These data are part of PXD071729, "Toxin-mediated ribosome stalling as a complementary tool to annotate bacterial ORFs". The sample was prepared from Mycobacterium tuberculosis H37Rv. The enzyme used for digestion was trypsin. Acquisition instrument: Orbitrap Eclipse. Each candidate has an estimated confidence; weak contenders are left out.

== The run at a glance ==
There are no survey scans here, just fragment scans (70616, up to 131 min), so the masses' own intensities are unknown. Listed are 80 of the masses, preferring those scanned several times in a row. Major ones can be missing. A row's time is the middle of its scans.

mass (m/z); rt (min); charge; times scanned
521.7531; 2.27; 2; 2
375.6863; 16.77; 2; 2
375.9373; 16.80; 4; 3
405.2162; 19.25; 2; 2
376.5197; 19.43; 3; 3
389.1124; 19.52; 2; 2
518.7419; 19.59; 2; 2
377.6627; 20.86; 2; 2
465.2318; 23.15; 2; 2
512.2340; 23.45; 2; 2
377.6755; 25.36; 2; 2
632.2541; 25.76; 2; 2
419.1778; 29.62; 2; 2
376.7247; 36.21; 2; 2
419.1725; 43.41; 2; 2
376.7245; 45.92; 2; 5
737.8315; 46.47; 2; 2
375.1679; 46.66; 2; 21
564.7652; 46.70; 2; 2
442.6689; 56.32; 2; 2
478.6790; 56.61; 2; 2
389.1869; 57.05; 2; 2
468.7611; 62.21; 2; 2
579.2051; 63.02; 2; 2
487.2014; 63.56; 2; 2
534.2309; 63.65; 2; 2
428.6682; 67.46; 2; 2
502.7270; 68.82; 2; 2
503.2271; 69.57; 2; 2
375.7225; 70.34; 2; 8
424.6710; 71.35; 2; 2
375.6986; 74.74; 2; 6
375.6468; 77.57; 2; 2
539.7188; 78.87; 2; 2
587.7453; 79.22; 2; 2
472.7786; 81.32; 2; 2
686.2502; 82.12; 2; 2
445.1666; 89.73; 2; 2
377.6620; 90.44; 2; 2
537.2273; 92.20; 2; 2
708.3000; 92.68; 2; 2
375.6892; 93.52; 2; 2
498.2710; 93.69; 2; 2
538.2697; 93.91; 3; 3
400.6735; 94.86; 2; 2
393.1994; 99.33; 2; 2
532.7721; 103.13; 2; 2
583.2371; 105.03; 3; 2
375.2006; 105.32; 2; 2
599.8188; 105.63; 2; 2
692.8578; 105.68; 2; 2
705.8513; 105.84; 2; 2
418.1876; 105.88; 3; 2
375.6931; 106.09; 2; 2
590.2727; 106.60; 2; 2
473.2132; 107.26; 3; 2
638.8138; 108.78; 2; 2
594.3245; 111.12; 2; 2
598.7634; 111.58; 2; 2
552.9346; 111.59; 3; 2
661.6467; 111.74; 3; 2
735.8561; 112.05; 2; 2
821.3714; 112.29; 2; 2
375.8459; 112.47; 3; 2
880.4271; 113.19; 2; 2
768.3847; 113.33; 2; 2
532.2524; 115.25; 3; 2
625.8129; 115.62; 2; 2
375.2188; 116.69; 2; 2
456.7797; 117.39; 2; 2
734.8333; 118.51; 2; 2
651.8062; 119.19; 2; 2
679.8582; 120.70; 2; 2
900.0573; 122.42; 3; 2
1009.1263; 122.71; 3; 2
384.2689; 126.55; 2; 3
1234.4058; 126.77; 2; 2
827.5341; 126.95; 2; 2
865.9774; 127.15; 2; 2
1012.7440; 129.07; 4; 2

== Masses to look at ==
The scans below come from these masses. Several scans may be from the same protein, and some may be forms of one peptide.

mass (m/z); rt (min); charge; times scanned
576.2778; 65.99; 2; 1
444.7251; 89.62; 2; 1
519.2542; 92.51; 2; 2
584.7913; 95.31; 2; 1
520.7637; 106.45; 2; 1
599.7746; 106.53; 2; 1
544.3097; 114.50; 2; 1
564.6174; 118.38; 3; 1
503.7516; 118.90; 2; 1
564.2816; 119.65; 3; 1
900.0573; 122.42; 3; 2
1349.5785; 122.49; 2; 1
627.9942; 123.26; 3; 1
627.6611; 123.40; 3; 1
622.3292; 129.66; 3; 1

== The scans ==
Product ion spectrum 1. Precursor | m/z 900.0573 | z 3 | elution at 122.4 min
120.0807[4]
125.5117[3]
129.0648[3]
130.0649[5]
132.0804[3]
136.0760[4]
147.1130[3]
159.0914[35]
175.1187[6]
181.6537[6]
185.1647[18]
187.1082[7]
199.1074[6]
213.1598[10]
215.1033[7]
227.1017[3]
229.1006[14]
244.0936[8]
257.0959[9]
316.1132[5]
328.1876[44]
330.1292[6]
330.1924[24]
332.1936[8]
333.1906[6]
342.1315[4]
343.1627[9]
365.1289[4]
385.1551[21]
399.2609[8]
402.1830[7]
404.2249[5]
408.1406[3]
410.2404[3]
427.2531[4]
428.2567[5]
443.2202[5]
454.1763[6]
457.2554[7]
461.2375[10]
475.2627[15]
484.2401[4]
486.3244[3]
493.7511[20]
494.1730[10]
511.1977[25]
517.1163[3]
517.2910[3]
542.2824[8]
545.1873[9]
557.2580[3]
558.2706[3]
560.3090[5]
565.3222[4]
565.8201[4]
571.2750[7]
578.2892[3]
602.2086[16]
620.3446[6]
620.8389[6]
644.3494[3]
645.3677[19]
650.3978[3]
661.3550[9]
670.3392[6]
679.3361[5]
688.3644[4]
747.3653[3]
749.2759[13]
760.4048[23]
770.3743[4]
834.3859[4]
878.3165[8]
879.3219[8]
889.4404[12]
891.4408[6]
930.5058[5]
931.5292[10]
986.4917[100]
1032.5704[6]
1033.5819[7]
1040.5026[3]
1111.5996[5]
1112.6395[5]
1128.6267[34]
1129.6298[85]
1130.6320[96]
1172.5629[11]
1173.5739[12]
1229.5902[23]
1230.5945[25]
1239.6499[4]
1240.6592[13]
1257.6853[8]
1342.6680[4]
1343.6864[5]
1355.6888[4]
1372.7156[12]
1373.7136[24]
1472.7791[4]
Sequence: C(+39.99)IQC(+57.02)GFEYDEALGWPEDGIAAGTR
Probability: 75%
Competing matches: anything else 25%
Peaks accounted for: {"175.1187": "y1", "333.1906": "y3", "404.2249": "y4", "475.2627": "y5", "645.3677": "y7", "760.4048": "y8", "889.4404": "y9", "986.4917": "y10", "493.7511": "y10++", "1172.5629": "y11", "1229.5902": "y12", "1342.6680": "y13", "257.0959": "b2", "385.1551": "b3", "545.1873": "b4", "602.2086": "b5", "749.2759": "b6", "878.3165": "b7", "457.2554": "y5-H2O", "229.1006": "a2", "316.1132": "internal-DEA", "342.1315": "internal-PED", "365.1289": "internal-C(+57.02)GF", "402.1830": "internal-IQC(+57.02)", "408.1406": "internal-EYD", "494.1730": "internal-C(+57.02)GFE", "120.0807": "imm. F", "136.0760": "imm. Y", "159.0914": "imm. W", "879.3219": "b7 isotope", "1173.5739": "y11 isotope", "1230.5945": "y12 isotope"}

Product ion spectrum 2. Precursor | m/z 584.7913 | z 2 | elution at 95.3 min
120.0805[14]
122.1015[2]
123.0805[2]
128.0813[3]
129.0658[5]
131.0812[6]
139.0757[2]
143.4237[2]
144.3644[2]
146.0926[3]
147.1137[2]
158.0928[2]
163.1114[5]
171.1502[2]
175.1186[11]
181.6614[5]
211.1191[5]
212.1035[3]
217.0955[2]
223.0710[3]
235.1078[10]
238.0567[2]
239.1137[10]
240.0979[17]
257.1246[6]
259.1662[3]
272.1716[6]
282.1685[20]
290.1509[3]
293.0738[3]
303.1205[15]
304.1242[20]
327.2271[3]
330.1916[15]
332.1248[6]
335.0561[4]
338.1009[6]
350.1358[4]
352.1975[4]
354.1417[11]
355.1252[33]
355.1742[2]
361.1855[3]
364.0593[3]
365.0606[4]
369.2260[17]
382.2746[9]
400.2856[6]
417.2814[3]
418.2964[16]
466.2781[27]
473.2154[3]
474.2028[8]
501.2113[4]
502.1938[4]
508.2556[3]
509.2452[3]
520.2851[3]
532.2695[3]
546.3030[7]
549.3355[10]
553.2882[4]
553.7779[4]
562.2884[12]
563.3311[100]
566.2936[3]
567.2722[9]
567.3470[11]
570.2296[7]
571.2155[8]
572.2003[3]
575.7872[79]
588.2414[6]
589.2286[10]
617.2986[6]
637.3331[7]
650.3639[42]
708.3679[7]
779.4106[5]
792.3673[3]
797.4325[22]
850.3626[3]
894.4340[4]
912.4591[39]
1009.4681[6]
Sequence: QQDFSPPPPR
Probability: 99%
Peaks accounted for: {"175.1186": "y1", "272.1716": "y2", "369.2260": "y3", "466.2781": "y4", "563.3311": "y5", "282.1685": "y5++", "650.3639": "y6", "797.4325": "y7", "912.4591": "y8", "257.1246": "b2", "158.0928": "y1-NH3", "352.1975": "y3-NH3", "546.3030": "y5-NH3", "239.1137": "b2-H2O", "240.0979": "b2-NH3", "354.1417": "b3-H2O", "355.1252": "b3-NH3", "501.2113": "b4-H2O", "502.1938": "b4-NH3", "588.2414": "b5-H2O", "589.2286": "b5-NH3", "575.7872": "precursor-H2O++", "217.0955": "internal-FS-H2O", "235.1078": "internal-FS", "332.1248": "internal-DFS-H2O", "350.1358": "internal-DFS", "120.0805": "imm. F"}
Probable co-eluting peptide: SADDAAAYVER, charge 2, m/z 584.27; its peaks: y4 566.2936, y5 637.3331, y6 708.3679, y7 779.4106, y8 894.4340

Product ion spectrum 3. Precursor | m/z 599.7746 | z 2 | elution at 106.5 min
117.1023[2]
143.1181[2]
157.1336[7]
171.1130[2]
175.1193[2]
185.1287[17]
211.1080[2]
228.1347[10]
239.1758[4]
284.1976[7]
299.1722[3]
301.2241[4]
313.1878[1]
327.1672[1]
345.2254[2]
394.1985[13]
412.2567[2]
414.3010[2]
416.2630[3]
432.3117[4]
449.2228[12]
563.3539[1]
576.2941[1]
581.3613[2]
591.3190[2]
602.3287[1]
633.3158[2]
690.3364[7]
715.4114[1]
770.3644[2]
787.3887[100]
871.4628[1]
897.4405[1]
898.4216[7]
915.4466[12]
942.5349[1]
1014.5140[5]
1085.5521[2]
Sequence: SDFEM(+15.99)VEVAR
Probability: 60%
Competing matches: anything else 40%
Peaks accounted for: {"175.1193": "y1", "345.2254": "y3"}
Probable co-eluting peptide: IAVQPGGC(+57.02)AGLR, charge 2, m/z 599.82; its peaks: b2 185.1287, b3 284.1976, b4 412.2567, y4 416.2630, y5 576.2941, y6 633.3158, y7 690.3364, y8 787.3887, y9 915.4466, y10 1014.5140, y11 1085.5521

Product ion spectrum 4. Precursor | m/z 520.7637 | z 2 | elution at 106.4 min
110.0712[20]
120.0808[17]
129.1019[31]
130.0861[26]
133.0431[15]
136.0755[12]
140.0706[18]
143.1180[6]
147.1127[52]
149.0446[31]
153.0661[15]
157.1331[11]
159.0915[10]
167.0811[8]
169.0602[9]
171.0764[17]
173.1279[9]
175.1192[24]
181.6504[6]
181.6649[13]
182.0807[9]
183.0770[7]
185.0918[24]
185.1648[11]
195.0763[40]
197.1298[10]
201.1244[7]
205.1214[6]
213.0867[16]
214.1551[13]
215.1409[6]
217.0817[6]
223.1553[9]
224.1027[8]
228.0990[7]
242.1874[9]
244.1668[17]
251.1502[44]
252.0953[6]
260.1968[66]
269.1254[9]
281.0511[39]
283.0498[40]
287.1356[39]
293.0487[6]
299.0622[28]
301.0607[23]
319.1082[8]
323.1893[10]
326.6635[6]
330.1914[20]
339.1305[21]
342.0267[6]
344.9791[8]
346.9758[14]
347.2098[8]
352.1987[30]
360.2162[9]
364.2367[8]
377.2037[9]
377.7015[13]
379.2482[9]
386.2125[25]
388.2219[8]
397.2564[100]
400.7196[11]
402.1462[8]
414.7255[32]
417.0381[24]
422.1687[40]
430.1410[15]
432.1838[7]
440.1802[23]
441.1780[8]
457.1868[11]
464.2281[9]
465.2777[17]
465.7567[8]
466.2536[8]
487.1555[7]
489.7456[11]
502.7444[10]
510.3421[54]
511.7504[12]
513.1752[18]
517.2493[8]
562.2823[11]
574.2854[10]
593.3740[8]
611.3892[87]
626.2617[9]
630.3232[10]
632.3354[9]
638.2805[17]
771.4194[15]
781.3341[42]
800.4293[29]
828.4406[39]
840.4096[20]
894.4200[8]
Sequence: (-17.03)-QTGC(+57.02)TIHLK
Probability: 99%
Peaks accounted for: {"147.1127": "y1", "260.1968": "y2", "397.2564": "y3", "510.3421": "y4", "611.3892": "y5", "771.4194": "y6", "386.2125": "y6++", "828.4406": "y7", "414.7255": "y7++", "213.0867": "b2", "430.1410": "b4", "781.3341": "b7", "894.4200": "b8", "129.1019": "y1-H2O", "130.0861": "y1-NH3", "242.1874": "y2-H2O", "379.2482": "y3-H2O", "593.3740": "y5-H2O", "377.2037": "y6-H2O++", "377.7015": "y6-NH3++", "195.0763": "b2-H2O", "252.0953": "b3-H2O", "513.1752": "b5-H2O", "626.2617": "b6-H2O", "185.0918": "a2", "402.1462": "a4", "511.7504": "precursor-H2O++", "197.1298": "internal-TI-H2O", "215.1409": "internal-TI", "223.1553": "internal-IH-CO", "251.1502": "internal-IH", "319.1082": "internal-TGC(+57.02)", "352.1987": "internal-TIH", "364.2367": "internal-IHL", "110.0712": "imm. H", "133.0431": "imm. C(cam)"}

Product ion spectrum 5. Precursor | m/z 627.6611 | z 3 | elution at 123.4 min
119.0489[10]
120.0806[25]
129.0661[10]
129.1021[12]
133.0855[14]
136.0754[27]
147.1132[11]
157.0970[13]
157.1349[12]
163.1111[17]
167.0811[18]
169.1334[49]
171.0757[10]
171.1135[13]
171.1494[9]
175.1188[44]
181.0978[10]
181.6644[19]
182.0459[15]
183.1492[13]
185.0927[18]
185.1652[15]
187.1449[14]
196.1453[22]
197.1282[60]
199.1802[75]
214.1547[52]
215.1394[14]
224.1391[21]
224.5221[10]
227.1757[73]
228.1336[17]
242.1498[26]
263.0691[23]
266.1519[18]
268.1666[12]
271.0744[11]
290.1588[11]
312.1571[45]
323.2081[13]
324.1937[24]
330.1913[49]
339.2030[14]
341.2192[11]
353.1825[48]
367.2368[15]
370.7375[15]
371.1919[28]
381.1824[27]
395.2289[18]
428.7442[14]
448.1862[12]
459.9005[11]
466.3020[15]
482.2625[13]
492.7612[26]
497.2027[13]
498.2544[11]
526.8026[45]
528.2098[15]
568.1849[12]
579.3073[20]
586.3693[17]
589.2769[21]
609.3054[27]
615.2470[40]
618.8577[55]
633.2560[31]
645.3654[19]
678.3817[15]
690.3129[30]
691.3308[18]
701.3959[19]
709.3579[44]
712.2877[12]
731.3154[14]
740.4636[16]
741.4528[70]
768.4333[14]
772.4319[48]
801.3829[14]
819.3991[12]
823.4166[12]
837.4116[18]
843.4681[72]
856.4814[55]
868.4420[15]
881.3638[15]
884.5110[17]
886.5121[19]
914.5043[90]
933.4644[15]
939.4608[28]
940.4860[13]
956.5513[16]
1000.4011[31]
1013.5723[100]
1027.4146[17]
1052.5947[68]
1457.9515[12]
Sequence: DM(+15.99)PSVSPVPVDPVAVVEK
Probability: 90%
Peaks accounted for: {"147.1132": "y1", "741.4528": "y7", "856.4814": "y8", "428.7442": "y8++", "1052.5947": "y10", "526.8026": "y10++", "263.0691": "b2", "633.2560": "b6", "129.1021": "y1-H2O", "528.2098": "b5-H2O", "615.2470": "b6-H2O"}

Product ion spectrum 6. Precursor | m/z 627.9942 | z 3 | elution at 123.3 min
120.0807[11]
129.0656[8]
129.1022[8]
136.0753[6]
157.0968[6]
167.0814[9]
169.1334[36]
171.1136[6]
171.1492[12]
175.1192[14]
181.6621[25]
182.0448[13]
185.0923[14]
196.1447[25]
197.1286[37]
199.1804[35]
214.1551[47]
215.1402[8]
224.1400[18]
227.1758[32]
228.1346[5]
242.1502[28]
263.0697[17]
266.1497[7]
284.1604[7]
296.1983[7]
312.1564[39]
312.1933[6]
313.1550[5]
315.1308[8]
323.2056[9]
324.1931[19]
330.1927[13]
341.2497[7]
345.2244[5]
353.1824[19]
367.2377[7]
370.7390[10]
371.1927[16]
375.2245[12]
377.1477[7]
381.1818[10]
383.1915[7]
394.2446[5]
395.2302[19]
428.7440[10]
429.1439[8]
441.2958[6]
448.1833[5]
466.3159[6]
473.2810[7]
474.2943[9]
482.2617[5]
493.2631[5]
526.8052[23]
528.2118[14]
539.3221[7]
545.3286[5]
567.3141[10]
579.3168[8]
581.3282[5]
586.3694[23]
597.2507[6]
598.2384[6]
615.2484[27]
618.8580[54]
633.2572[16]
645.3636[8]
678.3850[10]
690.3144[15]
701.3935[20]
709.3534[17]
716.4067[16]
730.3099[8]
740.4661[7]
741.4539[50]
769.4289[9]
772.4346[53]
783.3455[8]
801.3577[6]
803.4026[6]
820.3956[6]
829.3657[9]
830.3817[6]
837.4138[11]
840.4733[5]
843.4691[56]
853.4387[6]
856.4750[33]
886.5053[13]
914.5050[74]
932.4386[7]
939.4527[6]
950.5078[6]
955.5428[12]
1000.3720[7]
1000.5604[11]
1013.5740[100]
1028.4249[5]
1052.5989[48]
Sequence: DM(+15.99)PSVSPVPVDPVAVVEK at M+1
Probability: 99%
Peaks accounted for: {"375.2245": "y3", "474.2943": "y4", "545.3286": "y5", "741.4539": "y7", "856.4750": "y8", "428.7440": "y8++", "955.5428": "y9", "1052.5989": "y10", "526.8052": "y10++", "263.0697": "b2", "633.2572": "b6", "730.3099": "b7", "829.3657": "b8", "129.1022": "y1-H2O", "429.1439": "b4-H2O", "528.2118": "b5-H2O", "615.2484": "b6-H2O"}

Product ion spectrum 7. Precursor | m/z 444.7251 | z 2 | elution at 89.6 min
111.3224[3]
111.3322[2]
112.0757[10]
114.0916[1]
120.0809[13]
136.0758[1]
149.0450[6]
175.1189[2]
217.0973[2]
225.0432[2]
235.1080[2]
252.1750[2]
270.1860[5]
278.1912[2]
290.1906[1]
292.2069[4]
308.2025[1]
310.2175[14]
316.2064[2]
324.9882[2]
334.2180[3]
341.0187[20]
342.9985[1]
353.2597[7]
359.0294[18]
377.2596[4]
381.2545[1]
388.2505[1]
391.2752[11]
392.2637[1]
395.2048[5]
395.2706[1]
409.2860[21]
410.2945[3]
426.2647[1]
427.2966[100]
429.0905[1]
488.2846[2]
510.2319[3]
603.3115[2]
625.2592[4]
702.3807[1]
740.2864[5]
Sequence: ADVDAIER
Probability: 90%
Peaks accounted for: {"175.1189": "y1", "488.2846": "y4", "603.3115": "y5", "702.3807": "y6"}
Probable co-eluting peptide: FDDDYGR, charge 2, m/z 444.18; its peaks: y3 395.2048, y4 510.2319, y5 625.2592, y6 740.2864

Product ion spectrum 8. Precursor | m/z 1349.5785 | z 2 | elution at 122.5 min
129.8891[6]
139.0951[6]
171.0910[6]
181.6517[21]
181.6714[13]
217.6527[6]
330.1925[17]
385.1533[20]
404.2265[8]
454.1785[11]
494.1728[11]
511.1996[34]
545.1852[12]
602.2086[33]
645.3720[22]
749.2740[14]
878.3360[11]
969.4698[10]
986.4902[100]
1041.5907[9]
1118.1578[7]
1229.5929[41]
Sequence: C(+57.02)IQ(-17.03)C(+57.02)GFEYDEALGWPEDGIAAGTR
Probability: 40%
Competing matches: anything else 60%
Peaks accounted for: {"404.2265": "y4", "645.3720": "y7", "986.4902": "y10", "1229.5929": "y12", "385.1533": "b3", "545.1852": "b4", "602.2086": "b5", "749.2740": "b6", "969.4698": "y10-NH3", "494.1728": "internal-C(+57.02)GFE"}

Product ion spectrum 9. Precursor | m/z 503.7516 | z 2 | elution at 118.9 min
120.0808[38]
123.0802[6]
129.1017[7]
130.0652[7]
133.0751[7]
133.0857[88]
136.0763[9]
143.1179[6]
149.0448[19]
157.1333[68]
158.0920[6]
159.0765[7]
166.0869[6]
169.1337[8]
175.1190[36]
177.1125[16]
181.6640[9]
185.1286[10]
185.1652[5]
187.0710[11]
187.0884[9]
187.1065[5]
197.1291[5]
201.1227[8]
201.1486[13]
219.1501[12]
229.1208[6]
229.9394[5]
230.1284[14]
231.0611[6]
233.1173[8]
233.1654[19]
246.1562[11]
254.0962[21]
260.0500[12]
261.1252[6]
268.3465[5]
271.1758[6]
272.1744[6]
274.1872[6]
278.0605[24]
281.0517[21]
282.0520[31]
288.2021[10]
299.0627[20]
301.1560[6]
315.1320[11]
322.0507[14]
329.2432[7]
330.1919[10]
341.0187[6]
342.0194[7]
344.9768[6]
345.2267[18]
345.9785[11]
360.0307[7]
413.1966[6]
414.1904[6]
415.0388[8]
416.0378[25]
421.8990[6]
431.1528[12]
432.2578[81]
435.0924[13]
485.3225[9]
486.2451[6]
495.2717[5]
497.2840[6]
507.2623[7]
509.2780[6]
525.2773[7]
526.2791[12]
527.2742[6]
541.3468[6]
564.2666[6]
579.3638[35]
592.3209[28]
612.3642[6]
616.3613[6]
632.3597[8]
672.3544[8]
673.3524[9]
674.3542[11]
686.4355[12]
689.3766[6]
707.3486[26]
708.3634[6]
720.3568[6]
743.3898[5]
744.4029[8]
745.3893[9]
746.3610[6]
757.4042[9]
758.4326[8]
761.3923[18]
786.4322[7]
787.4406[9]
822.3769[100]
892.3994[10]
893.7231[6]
Sequence: AIDDGW(+3.99)VAR
Probability: 90%
Peaks accounted for: {"175.1190": "y1", "246.1562": "y2", "345.2267": "y3", "592.3209": "y5", "707.3486": "y6", "822.3769": "y7", "185.1286": "b2", "158.0920": "y1-NH3", "157.1333": "a2"}

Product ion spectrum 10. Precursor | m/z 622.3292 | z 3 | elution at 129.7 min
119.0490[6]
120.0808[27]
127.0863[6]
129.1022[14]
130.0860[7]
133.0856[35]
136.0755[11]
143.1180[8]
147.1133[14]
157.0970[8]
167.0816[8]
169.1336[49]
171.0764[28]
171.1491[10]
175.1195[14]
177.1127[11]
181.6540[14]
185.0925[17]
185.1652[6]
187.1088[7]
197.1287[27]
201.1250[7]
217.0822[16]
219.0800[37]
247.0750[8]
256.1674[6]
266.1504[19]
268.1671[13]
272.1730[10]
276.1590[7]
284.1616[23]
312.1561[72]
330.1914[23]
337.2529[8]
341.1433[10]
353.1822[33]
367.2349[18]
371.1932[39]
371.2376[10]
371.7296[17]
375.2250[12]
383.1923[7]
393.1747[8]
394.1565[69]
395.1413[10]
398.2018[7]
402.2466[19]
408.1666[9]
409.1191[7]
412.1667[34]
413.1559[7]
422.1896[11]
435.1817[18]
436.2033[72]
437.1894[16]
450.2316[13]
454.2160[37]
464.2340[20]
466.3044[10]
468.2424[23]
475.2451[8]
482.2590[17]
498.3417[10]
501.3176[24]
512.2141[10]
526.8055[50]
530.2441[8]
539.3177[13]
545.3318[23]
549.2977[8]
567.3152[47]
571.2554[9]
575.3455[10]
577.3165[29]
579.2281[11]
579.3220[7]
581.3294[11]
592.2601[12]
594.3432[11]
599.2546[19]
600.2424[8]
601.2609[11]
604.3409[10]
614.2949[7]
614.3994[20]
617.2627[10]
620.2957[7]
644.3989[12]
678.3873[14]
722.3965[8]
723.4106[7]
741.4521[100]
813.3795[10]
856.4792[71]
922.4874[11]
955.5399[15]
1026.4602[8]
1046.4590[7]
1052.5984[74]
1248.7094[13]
Against scan 5, this peptide measures about 16.00 Da lighter. Shared peaks include that scan's y1, y7, y8, y10 and y10++. Moved by the same mass: that scan's b2 to 247.0750, b6 to 617.2627.
Sequence: DMPSVSPVPVDPVAVVEK
Probability: 99%
Peaks accounted for: {"147.1133": "y1", "276.1590": "y2", "375.2250": "y3", "545.3318": "y5", "644.3989": "y6", "741.4521": "y7", "856.4792": "y8", "955.5399": "y9", "1052.5984": "y10", "526.8055": "y10++", "1248.7094": "y12", "247.0750": "b2", "617.2627": "b6", "813.3795": "b8", "129.1022": "y1-H2O", "130.0860": "y1-NH3", "413.1559": "b4-H2O", "512.2141": "b5-H2O", "599.2546": "b6-H2O", "219.0800": "a2", "266.1504": "internal-PSV-H2O", "268.1671": "internal-PVA", "284.1616": "internal-PSV", "312.1561": "internal-PVD", "367.2349": "internal-PVAV", "371.1932": "internal-PSVS", "383.1923": "internal-DPVA", "466.3044": "internal-PVAVV", "567.3152": "internal-PSVSPV"}

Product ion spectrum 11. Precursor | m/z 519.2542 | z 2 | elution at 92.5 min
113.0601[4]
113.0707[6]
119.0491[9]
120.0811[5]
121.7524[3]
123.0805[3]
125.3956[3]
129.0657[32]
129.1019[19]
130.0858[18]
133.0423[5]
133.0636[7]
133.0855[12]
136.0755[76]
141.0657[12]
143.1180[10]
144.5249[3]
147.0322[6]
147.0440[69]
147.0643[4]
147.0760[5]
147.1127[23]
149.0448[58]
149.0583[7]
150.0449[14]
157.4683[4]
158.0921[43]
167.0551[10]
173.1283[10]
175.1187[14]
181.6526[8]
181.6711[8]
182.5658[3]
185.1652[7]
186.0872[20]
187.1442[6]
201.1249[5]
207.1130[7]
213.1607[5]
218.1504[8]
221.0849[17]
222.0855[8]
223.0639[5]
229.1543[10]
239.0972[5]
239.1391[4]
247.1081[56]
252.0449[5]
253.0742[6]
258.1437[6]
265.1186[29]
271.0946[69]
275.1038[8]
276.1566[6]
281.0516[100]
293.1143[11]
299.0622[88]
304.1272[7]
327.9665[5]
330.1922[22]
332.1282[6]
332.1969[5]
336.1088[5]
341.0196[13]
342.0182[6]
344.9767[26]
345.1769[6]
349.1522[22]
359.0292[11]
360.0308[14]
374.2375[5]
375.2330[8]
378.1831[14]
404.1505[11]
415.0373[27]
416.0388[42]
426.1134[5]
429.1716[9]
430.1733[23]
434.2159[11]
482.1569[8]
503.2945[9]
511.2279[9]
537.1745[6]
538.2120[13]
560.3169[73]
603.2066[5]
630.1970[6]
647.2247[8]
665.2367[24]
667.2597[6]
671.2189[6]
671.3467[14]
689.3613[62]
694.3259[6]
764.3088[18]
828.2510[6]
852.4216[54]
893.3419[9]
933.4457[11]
Sequence: NAYEGGASIR
Probability: 99%
Peaks accounted for: {"175.1187": "y1", "375.2330": "y3", "503.2945": "y5", "560.3169": "y6", "689.3613": "y7", "345.1769": "y7++", "852.4216": "y8", "186.0872": "b2", "349.1522": "b3", "671.3467": "y7-H2O", "332.1282": "b3-NH3", "158.0921": "a2", "136.0755": "imm. Y"}

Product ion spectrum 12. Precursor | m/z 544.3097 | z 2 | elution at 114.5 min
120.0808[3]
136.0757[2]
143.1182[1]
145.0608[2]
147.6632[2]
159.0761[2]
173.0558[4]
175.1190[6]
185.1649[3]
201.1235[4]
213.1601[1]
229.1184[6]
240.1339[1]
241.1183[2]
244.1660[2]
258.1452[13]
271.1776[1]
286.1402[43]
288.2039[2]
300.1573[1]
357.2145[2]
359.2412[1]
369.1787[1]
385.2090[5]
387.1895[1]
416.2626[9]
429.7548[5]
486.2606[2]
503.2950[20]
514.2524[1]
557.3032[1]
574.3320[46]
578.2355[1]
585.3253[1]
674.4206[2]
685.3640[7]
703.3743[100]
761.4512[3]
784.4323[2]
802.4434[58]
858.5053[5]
Sequence: TGAPSTATILR
Probability: 90%
Peaks accounted for: {"175.1190": "y1", "288.2039": "y2", "674.4206": "y6", "761.4512": "y7", "858.5053": "y8", "429.7548": "y8++", "159.0761": "b2", "271.1776": "y2-NH3"}
Probable co-eluting peptide: DGLVEASGALR, charge 2, m/z 544.29; its peaks: b2 173.0558, b3 286.1402, y3 359.2412, b4 385.2090, y4 416.2626, y5 503.2950, b5 514.2524, y6 574.3320, y7 703.3743, y8 802.4434

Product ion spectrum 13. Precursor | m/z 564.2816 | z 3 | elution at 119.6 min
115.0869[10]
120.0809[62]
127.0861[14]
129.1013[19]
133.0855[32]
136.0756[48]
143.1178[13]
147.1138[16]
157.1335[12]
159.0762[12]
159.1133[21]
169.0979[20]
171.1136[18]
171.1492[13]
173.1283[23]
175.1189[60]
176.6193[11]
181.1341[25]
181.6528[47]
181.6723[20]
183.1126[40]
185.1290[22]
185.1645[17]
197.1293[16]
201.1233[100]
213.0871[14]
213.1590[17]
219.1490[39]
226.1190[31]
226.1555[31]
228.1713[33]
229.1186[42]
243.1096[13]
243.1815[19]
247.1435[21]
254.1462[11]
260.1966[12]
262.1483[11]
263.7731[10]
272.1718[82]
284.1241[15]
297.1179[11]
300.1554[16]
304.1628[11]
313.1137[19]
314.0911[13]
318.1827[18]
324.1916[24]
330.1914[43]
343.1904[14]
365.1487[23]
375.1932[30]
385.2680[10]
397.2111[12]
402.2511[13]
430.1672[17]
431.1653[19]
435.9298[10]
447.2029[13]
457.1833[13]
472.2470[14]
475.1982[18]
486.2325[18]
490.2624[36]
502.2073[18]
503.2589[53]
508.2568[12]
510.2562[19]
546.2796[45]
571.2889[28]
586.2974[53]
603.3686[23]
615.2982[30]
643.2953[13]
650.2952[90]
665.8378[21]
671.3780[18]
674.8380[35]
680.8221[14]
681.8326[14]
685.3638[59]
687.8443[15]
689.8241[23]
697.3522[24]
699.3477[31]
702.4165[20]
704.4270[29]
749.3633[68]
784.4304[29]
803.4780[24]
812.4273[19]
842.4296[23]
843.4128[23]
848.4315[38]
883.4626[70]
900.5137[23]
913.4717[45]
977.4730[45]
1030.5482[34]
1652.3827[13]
Sequence: EVIADSVEVVM(+15.99)QAER
Probability: 99%
Peaks accounted for: {"175.1189": "y1", "304.1628": "y2", "503.2589": "y4", "650.2952": "y5", "749.3633": "y6", "848.4315": "y7", "977.4730": "y8", "229.1186": "b2", "615.2982": "b6", "843.4128": "b8", "486.2325": "y4-NH3", "586.2974": "y5-CH4SO", "685.3638": "y6-CH4SO", "784.4304": "y7-CH4SO", "913.4717": "y8-CH4SO", "324.1916": "b3-H2O", "510.2562": "b5-H2O", "201.1233": "a2", "300.1554": "internal-IAD"}

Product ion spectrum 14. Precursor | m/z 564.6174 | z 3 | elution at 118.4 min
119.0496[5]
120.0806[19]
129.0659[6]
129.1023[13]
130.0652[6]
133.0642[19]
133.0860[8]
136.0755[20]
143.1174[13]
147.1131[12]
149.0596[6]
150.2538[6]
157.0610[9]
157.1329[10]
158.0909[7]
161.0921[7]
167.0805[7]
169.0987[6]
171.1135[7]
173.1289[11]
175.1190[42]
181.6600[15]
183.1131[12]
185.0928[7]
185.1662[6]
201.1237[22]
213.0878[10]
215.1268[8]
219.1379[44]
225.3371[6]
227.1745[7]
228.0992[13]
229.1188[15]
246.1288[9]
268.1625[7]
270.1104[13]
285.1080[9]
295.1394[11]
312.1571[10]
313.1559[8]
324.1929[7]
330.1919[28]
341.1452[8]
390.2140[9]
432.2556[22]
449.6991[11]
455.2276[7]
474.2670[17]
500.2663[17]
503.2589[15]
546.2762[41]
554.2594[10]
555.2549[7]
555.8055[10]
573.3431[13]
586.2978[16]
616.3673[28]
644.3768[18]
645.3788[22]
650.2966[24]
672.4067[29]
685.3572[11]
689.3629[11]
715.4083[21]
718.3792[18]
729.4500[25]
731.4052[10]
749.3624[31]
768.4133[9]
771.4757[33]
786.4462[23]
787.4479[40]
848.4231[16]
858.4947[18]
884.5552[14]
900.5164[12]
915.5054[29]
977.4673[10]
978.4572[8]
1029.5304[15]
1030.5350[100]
Sequence: EVIADSVEVVM(+15.99)QAER at M+1
Probability: 90%
Peaks accounted for: {"175.1190": "y1", "503.2589": "y4", "650.2966": "y5", "749.3624": "y6", "848.4231": "y7", "977.4673": "y8", "229.1188": "b2", "158.0909": "y1-NH3", "586.2978": "y5-CH4SO", "324.1929": "b3-H2O", "201.1237": "a2"}

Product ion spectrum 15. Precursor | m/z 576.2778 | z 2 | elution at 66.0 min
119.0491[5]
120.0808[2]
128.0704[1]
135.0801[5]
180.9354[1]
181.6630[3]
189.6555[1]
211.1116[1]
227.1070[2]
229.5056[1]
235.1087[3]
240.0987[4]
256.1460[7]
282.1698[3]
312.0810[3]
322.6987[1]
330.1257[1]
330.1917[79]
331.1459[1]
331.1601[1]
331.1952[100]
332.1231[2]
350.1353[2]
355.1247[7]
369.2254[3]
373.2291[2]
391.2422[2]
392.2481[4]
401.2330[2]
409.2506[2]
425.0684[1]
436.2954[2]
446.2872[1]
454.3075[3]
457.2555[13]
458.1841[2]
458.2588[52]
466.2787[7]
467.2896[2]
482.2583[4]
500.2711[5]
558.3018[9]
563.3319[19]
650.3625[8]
Relative to scan 2, the neutral mass is about 17.03 Da lighter. Shared peaks include that scan's y3, y4, y5, y5++ and y6. Shifted by that mass: scan 2's b2 to 240.0987.
Sequence: (-17.03)-QQDFSPPPPR
Probability: 90%
Peaks accounted for: {"369.2254": "y3", "466.2787": "y4", "563.3319": "y5", "282.1698": "y5++", "650.3625": "y6", "240.0987": "b2", "355.1247": "b3", "120.0808": "imm. F"}

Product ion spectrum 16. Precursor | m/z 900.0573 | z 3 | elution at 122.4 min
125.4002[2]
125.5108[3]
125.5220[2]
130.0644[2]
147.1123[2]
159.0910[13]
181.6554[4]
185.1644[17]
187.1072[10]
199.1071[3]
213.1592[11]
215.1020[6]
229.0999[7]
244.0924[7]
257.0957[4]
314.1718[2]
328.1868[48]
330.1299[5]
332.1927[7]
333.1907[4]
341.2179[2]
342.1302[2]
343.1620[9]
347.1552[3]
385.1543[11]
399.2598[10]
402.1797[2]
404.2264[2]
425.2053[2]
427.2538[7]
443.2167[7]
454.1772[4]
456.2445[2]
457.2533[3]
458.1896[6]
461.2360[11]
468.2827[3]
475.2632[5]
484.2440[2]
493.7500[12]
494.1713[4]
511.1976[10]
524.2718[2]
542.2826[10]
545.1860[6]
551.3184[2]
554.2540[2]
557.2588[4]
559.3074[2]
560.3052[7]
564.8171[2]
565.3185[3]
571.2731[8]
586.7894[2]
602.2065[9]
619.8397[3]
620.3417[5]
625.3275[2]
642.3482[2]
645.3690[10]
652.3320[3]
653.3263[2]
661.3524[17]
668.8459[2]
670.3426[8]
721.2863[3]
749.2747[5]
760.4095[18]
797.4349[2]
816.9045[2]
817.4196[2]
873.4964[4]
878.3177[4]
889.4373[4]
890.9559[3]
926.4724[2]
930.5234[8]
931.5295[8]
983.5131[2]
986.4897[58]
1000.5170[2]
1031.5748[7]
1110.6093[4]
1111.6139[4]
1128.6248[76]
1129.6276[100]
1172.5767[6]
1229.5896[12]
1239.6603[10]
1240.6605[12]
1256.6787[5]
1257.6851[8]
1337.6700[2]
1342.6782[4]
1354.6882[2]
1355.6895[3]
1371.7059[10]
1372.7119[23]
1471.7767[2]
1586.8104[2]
Sequence: C(+39.99)IQC(+57.02)GFEYDEALGWPEDGIAAGTR
Probability: 75%
Competing matches: anything else 25%
Peaks accounted for: {"333.1907": "y3", "404.2264": "y4", "475.2632": "y5", "645.3690": "y7", "889.4373": "y9", "986.4897": "y10", "493.7500": "y10++", "1172.5767": "y11", "586.7894": "y11++", "1229.5896": "y12", "1342.6782": "y13", "257.0957": "b2", "385.1543": "b3", "545.1860": "b4", "602.2065": "b5", "749.2747": "b6", "878.3177": "b7", "457.2533": "y5-H2O", "229.0999": "a2", "314.1718": "internal-EAL", "342.1302": "internal-PED", "402.1797": "internal-IQC(+57.02)", "494.1713": "internal-C(+57.02)GFE", "159.0910": "imm. W"}

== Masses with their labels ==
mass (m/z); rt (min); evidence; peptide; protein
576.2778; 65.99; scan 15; (-17.03)-QQDFSPPPPR; ilvD
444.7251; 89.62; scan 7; ADVDAIER; ilvD
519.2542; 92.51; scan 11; NAYEGGASIR; Possible transcriptional regulatory protein (L7N691)
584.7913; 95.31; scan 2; QQDFSPPPPR; ilvD
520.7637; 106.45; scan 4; (-17.03)-QTGC(+57.02)TIHLK; thrC
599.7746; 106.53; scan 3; SDFEM(+15.99)VEVAR (uncertain); rubB, if the peptide is right
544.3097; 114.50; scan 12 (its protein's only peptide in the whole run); TGAPSTATILR; aftC (rests on one peptide)
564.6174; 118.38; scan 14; EVIADSVEVVM(+15.99)QAER at M+1; ilvD
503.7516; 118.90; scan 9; AIDDGW(+3.99)VAR; thrC
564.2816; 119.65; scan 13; EVIADSVEVVM(+15.99)QAER; ilvD
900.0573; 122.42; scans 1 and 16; C(+39.99)IQC(+57.02)GFEYDEALGWPEDGIAAGTR (uncertain); rubB, if the peptide is right
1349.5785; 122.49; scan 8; C(+57.02)IQ(-17.03)C(+57.02)GFEYDEALGWPEDGIAAGTR (only a guess); rubB, if the peptide is right
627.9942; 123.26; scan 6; DM(+15.99)PSVSPVPVDPVAVVEK at M+1; thrC
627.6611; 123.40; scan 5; DM(+15.99)PSVSPVPVDPVAVVEK; thrC
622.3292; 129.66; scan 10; DMPSVSPVPVDPVAVVEK; thrC

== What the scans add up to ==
- Scans 2, 7, 13, 14 and 15: 3 peptides of Dihydroxy-acid dehydratase (ilvD, P9WKJ5). These scans cover residues 113-127, 198-205 and 543-552 of its 575 residues.
- Scans 4, 5, 6, 9 and 10: 3 peptides of Threonine synthase (thrC, P9WG59). These scans cover residues 50-58, 309-317 and 339-356 of its 360 residues.